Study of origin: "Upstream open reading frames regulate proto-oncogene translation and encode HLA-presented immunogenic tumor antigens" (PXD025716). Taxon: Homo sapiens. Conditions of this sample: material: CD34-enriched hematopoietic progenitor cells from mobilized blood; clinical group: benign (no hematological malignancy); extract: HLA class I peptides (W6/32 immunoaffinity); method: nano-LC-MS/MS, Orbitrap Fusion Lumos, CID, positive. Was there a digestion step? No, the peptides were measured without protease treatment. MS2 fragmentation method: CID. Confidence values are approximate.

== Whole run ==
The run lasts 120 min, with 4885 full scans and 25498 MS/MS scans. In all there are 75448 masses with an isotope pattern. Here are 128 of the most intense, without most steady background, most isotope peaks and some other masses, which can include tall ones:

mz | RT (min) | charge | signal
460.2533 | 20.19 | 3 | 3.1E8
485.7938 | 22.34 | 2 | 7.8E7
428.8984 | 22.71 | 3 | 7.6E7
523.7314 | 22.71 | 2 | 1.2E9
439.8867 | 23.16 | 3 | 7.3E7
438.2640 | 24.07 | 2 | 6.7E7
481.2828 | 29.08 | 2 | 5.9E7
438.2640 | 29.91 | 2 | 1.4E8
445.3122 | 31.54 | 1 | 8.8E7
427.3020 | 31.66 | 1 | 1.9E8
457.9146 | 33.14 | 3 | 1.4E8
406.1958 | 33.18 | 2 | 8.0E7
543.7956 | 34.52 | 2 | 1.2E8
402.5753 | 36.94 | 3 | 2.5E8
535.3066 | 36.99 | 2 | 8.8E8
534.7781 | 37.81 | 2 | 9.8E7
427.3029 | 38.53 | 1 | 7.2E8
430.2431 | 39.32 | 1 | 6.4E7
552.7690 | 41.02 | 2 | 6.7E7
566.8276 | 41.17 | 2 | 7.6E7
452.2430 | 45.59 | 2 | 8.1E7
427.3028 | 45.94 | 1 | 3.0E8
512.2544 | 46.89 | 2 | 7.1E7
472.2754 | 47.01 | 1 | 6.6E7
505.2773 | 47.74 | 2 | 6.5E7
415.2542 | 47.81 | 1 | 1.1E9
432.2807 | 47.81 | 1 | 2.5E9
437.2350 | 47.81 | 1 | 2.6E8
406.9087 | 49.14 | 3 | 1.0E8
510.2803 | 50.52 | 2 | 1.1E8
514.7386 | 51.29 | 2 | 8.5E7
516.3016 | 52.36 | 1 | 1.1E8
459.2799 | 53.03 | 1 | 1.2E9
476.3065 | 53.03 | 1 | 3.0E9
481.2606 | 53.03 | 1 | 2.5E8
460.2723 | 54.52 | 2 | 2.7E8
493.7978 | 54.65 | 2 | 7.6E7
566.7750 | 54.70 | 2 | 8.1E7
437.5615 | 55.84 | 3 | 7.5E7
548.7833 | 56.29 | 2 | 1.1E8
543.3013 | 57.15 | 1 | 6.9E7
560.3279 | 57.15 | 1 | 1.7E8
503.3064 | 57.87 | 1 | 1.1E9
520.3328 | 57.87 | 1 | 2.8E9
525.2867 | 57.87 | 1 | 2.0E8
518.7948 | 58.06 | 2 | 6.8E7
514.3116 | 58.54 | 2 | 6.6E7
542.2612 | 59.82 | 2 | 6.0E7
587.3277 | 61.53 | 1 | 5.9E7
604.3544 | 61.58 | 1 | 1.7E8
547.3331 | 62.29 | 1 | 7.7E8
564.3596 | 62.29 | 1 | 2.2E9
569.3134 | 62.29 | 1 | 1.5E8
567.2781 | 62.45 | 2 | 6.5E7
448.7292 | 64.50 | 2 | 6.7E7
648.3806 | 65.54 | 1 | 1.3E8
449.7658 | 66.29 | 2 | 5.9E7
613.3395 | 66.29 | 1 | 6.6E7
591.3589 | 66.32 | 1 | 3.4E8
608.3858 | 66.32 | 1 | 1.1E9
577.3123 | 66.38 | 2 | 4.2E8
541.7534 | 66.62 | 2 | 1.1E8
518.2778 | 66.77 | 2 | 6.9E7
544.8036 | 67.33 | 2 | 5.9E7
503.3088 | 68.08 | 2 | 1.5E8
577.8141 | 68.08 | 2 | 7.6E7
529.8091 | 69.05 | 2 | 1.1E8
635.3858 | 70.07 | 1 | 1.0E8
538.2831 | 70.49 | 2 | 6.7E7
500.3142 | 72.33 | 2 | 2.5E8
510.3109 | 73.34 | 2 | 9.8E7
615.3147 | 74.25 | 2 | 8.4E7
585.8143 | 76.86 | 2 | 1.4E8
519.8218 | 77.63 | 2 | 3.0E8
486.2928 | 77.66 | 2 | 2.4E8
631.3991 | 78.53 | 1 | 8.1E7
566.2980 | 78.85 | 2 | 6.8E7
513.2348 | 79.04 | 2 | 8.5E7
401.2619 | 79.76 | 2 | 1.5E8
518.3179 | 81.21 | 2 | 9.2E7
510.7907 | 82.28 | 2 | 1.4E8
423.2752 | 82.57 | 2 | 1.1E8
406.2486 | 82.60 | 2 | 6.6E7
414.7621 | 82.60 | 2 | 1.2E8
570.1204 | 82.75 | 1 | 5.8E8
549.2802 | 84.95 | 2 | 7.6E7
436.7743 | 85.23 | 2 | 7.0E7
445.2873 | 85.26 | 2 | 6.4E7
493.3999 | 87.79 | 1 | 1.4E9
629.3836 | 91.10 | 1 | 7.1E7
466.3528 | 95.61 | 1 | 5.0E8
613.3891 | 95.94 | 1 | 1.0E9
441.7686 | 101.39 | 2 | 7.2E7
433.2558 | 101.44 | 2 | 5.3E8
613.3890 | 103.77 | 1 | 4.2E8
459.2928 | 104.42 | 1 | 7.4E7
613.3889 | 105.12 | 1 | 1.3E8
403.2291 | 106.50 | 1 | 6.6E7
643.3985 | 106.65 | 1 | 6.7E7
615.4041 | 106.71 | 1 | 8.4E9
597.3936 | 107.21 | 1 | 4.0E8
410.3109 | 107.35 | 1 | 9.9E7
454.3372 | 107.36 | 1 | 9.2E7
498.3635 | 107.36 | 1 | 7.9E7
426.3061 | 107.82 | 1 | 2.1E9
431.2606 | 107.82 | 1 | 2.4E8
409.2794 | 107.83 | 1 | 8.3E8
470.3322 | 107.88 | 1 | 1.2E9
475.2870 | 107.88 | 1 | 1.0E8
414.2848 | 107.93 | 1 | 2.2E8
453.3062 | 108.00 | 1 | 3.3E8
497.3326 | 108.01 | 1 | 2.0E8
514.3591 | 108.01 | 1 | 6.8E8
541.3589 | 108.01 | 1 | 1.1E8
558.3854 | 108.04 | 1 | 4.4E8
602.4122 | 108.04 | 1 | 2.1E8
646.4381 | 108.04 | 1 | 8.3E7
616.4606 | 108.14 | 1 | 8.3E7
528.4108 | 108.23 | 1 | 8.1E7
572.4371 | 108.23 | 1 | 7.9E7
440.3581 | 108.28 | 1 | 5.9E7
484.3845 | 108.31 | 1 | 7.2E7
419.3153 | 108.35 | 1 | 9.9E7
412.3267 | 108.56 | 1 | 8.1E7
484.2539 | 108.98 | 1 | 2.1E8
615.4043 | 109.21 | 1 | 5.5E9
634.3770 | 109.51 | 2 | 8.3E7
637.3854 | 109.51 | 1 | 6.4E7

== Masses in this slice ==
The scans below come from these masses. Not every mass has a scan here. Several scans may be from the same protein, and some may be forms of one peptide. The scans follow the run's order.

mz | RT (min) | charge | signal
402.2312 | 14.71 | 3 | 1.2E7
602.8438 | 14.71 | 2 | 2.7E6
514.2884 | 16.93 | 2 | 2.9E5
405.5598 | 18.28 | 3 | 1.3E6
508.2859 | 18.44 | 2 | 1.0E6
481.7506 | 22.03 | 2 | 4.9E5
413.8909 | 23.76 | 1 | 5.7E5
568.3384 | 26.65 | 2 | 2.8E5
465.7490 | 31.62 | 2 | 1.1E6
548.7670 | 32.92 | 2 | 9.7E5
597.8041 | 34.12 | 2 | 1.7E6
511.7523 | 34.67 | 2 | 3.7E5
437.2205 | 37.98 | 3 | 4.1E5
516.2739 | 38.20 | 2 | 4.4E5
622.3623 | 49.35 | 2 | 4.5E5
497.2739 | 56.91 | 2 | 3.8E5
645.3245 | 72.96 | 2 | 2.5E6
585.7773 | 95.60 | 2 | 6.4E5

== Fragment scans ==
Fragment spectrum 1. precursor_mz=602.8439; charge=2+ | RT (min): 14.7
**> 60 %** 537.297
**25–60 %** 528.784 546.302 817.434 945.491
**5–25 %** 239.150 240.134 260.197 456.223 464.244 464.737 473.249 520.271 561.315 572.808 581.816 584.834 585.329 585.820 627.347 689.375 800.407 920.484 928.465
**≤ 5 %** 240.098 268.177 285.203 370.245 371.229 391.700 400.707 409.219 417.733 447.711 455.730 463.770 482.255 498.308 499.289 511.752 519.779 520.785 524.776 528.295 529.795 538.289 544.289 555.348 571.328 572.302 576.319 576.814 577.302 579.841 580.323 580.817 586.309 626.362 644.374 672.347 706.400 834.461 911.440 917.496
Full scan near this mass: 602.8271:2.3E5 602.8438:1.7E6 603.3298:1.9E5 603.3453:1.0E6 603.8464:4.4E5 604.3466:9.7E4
Leading candidate: KRFEQQQKL
Confidence: near certain
Peak identities: {"537.297": "b8 2+", "945.491": "b7", "528.784": "b8-NH3 2+", "817.434": "b6", "561.315": "b4", "689.375": "b5", "928.465": "b7-NH3", "473.249": "b7 2+", "464.737": "b7-NH3 2+", "920.484": "y7", "260.197": "y2", "464.244": "b7-H2O 2+", "800.407": "b6-NH3", "627.347": "y5-NH3", "644.374": "y5", "285.203": "b2", "268.177": "b2-NH3", "672.347": "b5-NH3", "529.795": "y8-H2O 2+", "400.707": "b6-NH3 2+", "370.245": "y3-H2O", "371.229": "y3-NH3", "544.289": "b4-NH3", "528.295": "b8-H2O 2+", "409.219": "b6 2+", "499.289": "y4-NH3", "917.496": "a7"}

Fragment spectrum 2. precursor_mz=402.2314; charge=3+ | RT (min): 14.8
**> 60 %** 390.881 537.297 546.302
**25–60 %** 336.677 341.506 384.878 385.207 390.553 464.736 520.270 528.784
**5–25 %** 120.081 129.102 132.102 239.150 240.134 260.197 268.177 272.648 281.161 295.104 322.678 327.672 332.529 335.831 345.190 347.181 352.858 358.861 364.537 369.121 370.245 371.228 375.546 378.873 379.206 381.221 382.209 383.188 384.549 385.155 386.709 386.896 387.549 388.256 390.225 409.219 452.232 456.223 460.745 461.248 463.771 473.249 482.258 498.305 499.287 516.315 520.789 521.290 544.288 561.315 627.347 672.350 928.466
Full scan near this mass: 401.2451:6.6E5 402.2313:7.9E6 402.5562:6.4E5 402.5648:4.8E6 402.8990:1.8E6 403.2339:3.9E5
The same neutral mass as scan 1, in a different charge state and at about the same time. The peaks in common include scan 1's b4, b6 2+, b7 2+, b8 2+ and y2.
Leading candidate: KRFEQQQKL
Confidence: near certain
Peak identities: {"537.297": "b8 2+", "336.677": "b5-NH3 2+", "528.784": "b8-NH3 2+", "464.736": "b7-NH3 2+", "544.288": "b4-NH3", "272.648": "b4-NH3 2+", "499.287": "y4-NH3", "268.177": "b2-NH3", "473.249": "b7 2+", "132.102": "y1", "498.305": "y4-H2O", "371.228": "y3-NH3", "516.315": "y4", "409.219": "b6 2+", "345.190": "b5 2+", "388.256": "y3", "672.350": "b5-NH3", "928.466": "b7-NH3", "260.197": "y2", "281.161": "b4 2+", "370.245": "y3-H2O", "561.315": "b4", "120.081": "immonium F", "452.232": "y7-NH3 2+", "627.347": "y5-NH3", "460.745": "y7 2+"}

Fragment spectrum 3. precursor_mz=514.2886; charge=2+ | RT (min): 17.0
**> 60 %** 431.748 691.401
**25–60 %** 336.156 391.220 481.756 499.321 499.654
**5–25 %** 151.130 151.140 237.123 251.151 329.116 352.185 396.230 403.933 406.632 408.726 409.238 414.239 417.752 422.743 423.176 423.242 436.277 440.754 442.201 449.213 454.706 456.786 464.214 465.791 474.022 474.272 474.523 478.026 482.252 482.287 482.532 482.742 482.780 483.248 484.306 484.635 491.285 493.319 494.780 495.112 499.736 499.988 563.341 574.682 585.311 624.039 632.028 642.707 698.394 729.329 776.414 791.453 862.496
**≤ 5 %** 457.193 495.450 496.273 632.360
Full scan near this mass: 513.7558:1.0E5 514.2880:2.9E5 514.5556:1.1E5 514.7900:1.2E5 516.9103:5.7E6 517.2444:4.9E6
Leading candidate: KRKSSGFAF
Confidence: likely
Peak identities: {"431.748": "b8 2+", "396.230": "b7 2+", "791.453": "b7", "422.743": "b8-H2O 2+", "237.123": "y2", "862.496": "b8"}

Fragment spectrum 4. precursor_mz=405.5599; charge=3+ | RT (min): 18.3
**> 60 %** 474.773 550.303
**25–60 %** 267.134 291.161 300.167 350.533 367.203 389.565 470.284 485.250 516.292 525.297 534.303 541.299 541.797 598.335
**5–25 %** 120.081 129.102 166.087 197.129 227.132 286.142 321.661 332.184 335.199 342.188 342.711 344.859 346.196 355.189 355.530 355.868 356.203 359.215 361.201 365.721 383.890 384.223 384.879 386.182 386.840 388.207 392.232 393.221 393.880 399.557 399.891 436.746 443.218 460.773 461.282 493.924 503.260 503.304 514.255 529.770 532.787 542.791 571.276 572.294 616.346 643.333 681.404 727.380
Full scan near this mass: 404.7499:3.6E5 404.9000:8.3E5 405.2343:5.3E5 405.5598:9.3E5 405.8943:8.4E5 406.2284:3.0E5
Leading candidate: ARNKEIVHTF
Confidence: near certain
Peak identities: {"474.773": "b8 2+", "470.284": "b4", "525.297": "b9 2+", "516.292": "b9-H2O 2+", "300.167": "b5 2+", "485.250": "y4-H2O", "598.335": "y5-H2O", "291.161": "b5-H2O 2+", "267.134": "y2", "386.182": "y3-H2O", "120.081": "immonium F", "166.087": "y1", "616.346": "y5", "503.260": "y4", "399.557": "parent-H2O 3+", "342.188": "b3", "227.132": "b4-NH3 2+", "727.380": "y6-H2O"}

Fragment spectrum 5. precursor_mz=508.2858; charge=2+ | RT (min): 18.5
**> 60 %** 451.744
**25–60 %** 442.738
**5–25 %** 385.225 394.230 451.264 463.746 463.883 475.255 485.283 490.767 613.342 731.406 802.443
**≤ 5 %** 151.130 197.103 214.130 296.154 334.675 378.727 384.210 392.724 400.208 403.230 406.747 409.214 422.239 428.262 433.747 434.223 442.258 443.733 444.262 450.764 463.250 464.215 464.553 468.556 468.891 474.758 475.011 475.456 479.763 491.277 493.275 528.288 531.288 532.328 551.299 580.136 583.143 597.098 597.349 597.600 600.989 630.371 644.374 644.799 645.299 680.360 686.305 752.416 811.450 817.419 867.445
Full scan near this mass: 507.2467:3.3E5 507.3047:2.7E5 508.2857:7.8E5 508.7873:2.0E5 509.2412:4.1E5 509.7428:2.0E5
Leading candidate: GRASIQRDL
Confidence: near certain
Peak identities: {"442.738": "b8 2+", "802.443": "y7", "385.225": "b7 2+", "613.342": "b6", "485.283": "b5", "731.406": "y6", "434.223": "b8-NH3 2+", "531.288": "y4", "197.103": "b2-NH3", "428.262": "internal-RASI", "214.130": "b2", "752.416": "b7-NH3", "392.724": "y7-H2O 2+", "867.445": "b8-NH3", "644.374": "y5", "403.230": "y3"}

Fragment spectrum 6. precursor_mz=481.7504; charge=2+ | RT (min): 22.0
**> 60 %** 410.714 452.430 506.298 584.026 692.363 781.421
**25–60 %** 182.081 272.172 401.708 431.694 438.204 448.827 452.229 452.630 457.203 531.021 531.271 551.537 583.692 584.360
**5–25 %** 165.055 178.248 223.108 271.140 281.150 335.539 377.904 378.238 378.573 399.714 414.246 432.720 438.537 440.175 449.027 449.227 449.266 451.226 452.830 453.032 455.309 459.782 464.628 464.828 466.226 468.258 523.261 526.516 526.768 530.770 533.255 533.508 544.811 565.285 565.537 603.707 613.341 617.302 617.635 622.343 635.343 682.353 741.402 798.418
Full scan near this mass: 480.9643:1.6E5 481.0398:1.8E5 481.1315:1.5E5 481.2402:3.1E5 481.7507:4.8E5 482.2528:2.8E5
Leading candidate: AAQGEPKVY
Confidence: near certain
Peak identities: {"692.363": "y6", "410.714": "y7 2+", "506.298": "y4", "781.421": "b8", "401.708": "y7-H2O 2+", "457.203": "b5", "182.081": "y1", "682.353": "b7", "271.140": "b3", "281.150": "y2", "635.343": "y5", "440.175": "b5-NH3"}

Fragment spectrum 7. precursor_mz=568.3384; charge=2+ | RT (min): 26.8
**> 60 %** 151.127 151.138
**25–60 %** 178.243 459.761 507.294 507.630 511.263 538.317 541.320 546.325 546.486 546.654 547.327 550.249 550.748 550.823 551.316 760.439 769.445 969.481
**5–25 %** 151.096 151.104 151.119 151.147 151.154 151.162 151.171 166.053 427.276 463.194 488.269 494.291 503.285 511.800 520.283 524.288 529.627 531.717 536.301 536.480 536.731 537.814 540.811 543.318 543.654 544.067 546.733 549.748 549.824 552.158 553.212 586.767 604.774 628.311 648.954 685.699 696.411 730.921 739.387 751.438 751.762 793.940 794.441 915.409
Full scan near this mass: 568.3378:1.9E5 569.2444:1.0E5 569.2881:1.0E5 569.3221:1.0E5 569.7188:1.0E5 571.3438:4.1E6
Leading candidate: unidentified

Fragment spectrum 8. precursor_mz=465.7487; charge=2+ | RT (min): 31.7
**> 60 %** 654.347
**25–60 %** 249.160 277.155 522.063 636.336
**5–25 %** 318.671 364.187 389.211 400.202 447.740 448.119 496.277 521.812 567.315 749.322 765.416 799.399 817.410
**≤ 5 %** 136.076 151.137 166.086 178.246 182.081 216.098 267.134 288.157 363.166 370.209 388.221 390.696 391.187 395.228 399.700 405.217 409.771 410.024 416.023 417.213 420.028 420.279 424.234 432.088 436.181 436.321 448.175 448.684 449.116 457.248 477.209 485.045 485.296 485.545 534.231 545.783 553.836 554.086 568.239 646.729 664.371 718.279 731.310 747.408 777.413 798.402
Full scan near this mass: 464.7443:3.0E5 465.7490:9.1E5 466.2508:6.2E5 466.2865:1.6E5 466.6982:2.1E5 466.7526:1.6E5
Leading candidate: IYSATKTF
Confidence: near certain
Peak identities: {"654.347": "y6", "277.155": "b2", "249.160": "a2", "636.336": "y6-H2O", "318.671": "y6-H2O 2+", "799.399": "y7-H2O", "765.416": "b7", "567.315": "y5", "496.277": "y4", "400.202": "y7-H2O 2+", "364.187": "b3", "817.410": "y7", "664.371": "b6", "136.076": "immonium Y", "166.086": "y1", "267.134": "y2", "417.213": "b4-H2O", "395.228": "y3", "747.408": "b7-H2O", "388.221": "internal-SATK"}

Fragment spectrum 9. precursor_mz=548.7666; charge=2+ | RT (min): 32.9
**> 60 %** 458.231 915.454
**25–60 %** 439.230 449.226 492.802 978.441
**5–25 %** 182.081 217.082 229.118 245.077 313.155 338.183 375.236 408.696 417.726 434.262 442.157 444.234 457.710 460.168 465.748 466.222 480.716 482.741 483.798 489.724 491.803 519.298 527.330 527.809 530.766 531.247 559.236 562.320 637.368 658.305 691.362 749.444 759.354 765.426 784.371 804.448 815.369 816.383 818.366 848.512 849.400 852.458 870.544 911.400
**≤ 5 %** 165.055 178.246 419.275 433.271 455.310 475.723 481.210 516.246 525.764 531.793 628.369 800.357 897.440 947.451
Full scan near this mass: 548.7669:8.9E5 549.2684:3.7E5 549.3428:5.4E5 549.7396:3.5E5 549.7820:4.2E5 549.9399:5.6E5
Leading candidate: DESQVVTRY
Confidence: near certain
Peak identities: {"915.454": "b8", "458.231": "b8 2+", "449.226": "b8-H2O 2+", "439.230": "y3", "637.368": "y5", "559.236": "b5", "852.458": "y7", "658.305": "b6", "182.081": "y1", "338.183": "y2", "759.354": "b7", "245.077": "b2", "765.426": "y6", "482.741": "y8-NH3 2+", "417.726": "y7-H2O 2+", "460.168": "b4", "442.157": "b4-H2O", "217.082": "a2", "897.440": "b8-H2O"}

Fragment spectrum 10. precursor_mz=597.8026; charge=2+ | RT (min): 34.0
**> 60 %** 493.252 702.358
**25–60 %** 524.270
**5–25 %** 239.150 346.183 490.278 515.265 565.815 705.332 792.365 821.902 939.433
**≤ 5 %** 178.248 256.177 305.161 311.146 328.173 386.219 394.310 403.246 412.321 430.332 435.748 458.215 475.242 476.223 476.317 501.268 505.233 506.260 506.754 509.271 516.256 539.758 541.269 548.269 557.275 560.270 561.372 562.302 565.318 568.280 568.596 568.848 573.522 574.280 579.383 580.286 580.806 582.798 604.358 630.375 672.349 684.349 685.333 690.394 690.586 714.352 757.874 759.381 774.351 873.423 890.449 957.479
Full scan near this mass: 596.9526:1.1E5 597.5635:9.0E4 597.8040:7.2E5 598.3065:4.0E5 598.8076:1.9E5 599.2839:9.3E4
Leading candidate: VRFSPDGNRF
Confidence: near certain
Peak identities: {"702.358": "b6", "493.252": "y4", "939.433": "y8", "515.265": "b9 2+", "705.332": "y6", "792.365": "y7", "239.150": "b2-NH3", "490.278": "b4", "256.177": "b2", "873.423": "b8", "328.173": "internal-GNR", "506.754": "b9-NH3 2+", "548.269": "y9 2+", "759.381": "b7", "305.161": "y2-NH3", "476.223": "y4-NH3", "506.260": "b9-H2O 2+", "684.349": "b6-H2O", "685.333": "b6-NH3", "539.758": "y9-NH3 2+", "403.246": "b3", "475.242": "y4-H2O", "774.351": "y7-H2O", "386.219": "b3-NH3"}

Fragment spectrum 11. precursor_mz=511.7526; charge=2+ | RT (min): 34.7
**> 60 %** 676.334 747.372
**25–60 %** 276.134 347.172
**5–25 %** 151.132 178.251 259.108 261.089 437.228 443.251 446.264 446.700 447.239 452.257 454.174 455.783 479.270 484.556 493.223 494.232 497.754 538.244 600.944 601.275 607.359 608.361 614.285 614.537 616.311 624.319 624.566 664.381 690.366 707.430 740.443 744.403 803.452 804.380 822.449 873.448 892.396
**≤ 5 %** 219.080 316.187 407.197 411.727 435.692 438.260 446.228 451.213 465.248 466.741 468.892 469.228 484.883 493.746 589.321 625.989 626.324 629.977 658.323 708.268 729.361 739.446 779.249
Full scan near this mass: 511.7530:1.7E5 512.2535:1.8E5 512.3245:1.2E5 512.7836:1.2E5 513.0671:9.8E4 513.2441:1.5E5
Leading candidate: FQAPTAKEM
Confidence: near certain
Peak identities: {"747.372": "y7", "676.334": "y6", "276.134": "b2", "347.172": "b3", "259.108": "b2-NH3", "873.448": "b8", "437.228": "b8 2+", "616.311": "b6", "744.403": "b7", "261.089": "y2-H2O", "658.323": "y6-H2O", "407.197": "y3", "729.361": "y7-H2O"}

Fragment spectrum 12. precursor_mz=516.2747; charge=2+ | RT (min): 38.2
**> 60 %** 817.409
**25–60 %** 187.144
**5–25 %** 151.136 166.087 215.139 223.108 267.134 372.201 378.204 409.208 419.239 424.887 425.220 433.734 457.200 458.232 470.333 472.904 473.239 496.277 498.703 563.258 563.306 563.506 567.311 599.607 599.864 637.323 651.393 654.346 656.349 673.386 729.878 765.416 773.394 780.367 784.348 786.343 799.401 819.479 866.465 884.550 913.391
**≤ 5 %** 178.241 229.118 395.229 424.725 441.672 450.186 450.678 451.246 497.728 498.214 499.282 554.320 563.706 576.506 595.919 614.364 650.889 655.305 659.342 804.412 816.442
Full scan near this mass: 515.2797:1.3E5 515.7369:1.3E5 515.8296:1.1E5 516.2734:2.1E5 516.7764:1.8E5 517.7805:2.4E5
Relative to scan 8, the neutral mass is about 101.05 Da heavier. The peaks in common include that scan's y1, y2, y3, y4, y5, y6 and y7. Moved by the same mass: that scan's b2 to 378.204 (b3 here), b6 to 765.416 (b7 here), b7 to 866.465 (b8 here).
Leading candidate: TIYSATKTF
Confidence: near certain
Peak identities: {"817.409": "y7", "187.144": "a2", "215.139": "b2", "866.465": "b8", "654.346": "y6", "799.401": "y7-H2O", "765.416": "b7", "496.277": "y4", "166.087": "y1", "409.208": "y7 2+", "267.134": "y2", "567.311": "y5", "378.204": "b3", "637.323": "b6", "433.734": "b8 2+", "425.220": "b8-NH3 2+", "424.725": "b8-H2O 2+", "395.229": "y3"}
Further peaks fit a co-eluting peptide: LMAHAMEEV/2 at m/z 515.74, with b6 655.305, b7 784.348, y7 786.343, b8 913.391

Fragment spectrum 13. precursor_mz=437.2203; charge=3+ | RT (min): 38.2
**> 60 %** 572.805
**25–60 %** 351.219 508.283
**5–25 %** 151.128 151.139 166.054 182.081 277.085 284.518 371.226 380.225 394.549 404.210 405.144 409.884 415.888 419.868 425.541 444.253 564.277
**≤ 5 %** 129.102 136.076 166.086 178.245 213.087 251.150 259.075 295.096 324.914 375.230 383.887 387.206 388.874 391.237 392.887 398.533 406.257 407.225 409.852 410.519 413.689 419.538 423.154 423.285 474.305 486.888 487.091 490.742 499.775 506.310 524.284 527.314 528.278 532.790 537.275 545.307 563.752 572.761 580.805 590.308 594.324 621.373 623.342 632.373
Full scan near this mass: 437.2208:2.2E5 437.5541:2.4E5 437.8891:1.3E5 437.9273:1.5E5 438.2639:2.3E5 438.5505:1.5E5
Leading candidate: RRWFIQQEM(+15.99)
Confidence: near certain
Peak identities: {"572.805": "b8 2+", "508.283": "b7 2+", "444.253": "b6 2+", "415.888": "parent-CH4SO 3+", "166.054": "y1", "277.085": "y2-H2O", "380.225": "b5 2+", "405.144": "y3-H2O", "499.775": "b7-NH3 2+", "295.096": "y2", "423.154": "y3"}

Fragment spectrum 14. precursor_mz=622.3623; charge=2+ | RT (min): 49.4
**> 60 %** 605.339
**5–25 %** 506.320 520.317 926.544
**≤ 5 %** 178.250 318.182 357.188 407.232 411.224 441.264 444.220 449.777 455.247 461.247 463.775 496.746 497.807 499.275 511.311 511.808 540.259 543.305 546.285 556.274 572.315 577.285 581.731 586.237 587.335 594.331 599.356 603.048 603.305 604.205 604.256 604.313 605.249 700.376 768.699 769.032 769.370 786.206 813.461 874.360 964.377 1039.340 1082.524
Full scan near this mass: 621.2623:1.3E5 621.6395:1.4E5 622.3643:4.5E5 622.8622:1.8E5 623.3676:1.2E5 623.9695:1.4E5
Leading candidate: REASKQLLLW
Confidence: near certain
Peak identities: {"520.317": "b9 2+", "926.544": "b8", "813.461": "b7", "463.775": "b8 2+", "511.808": "b9-NH3 2+", "511.311": "b9-H2O 2+", "318.182": "y2", "572.315": "b5", "444.220": "b4", "407.232": "b7 2+", "700.376": "b6", "357.188": "b3"}

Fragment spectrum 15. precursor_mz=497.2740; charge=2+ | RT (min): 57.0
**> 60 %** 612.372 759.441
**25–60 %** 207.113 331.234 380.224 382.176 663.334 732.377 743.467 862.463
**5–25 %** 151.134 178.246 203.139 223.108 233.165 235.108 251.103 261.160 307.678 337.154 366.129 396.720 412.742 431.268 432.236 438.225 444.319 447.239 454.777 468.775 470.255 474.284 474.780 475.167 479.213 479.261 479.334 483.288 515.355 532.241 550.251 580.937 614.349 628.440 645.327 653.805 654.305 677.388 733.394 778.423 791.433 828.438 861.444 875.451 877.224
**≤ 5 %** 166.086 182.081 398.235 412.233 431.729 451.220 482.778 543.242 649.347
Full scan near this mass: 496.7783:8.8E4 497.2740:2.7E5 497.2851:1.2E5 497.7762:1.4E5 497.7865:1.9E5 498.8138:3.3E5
Leading candidate: SFFPKSPAL
Confidence: near certain
Peak identities: {"612.372": "y6", "759.441": "y7", "380.224": "y7 2+", "382.176": "b3", "207.113": "a2", "235.108": "b2", "203.139": "y2", "431.729": "b8 2+"}

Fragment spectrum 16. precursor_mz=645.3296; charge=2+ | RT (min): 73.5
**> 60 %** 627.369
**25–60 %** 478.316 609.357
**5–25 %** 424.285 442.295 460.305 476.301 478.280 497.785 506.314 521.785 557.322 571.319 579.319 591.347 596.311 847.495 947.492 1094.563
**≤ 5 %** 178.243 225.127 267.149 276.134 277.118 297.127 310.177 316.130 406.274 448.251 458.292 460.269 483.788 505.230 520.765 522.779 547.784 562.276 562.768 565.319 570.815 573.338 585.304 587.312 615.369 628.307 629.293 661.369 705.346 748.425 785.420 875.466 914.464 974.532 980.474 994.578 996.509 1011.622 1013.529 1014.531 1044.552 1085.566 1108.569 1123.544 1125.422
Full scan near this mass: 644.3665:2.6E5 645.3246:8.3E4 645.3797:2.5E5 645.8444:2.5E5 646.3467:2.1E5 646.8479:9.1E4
Leading candidate: WEVDVSGKIAW
Confidence: likely
Alternative assignments: FEVESLFQKY [long shot]
Peak identities (first sequence): {"1085.566": "b10", "974.532": "y9", "1014.531": "b9", "661.369": "y6", "875.466": "y8", "316.130": "b2", "276.134": "y2", "996.509": "b9-H2O", "629.293": "b5"}

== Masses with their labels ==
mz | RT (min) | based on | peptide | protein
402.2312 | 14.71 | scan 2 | KRFEQQQKL | SYNRG
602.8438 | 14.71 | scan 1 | KRFEQQQKL | SYNRG
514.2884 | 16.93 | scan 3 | KRKSSGFAF (uncertain) | TRIM22, if the peptide is right
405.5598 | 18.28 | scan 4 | ARNKEIVHTF | WDR36
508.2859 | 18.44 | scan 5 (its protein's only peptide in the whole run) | GRASIQRDL | CEACAM4 (rests on one peptide)
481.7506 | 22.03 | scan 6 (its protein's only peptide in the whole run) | AAQGEPKVY | SLC25A19 (rests on one peptide)
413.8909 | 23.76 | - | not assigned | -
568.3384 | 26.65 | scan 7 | not assigned | -
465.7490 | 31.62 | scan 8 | IYSATKTF | HSD17B12
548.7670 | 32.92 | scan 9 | DESQVVTRY | USP19
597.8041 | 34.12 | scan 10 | VRFSPDGNRF | WDR1
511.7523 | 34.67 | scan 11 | FQAPTAKEM | PSD4
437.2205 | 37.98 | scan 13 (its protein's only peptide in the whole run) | RRWFIQQEM(+15.99) | PRIM2 (rests on one peptide)
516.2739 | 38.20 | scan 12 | TIYSATKTF | HSD17B12
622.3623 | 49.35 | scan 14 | REASKQLLLW | USP19
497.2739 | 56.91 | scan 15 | SFFPKSPAL | MSH6
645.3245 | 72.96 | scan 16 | WEVDVSGKIAW (uncertain) | TRIM22, if the peptide is right
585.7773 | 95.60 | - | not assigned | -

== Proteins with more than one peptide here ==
- Scans 8 and 12: 2 peptides of Very-long-chain 3-oxoacyl-CoA reductase (HSD17B12, Q53GQ0). These scans cover residues 200-208 of its 312 residues.
- Scans 9 and 14: 2 peptides of Ubiquitin carboxyl-terminal hydrolase 19 (USP19, O94966). These scans cover residues 1088-1097 and 1197-1205 of its 1318 residues.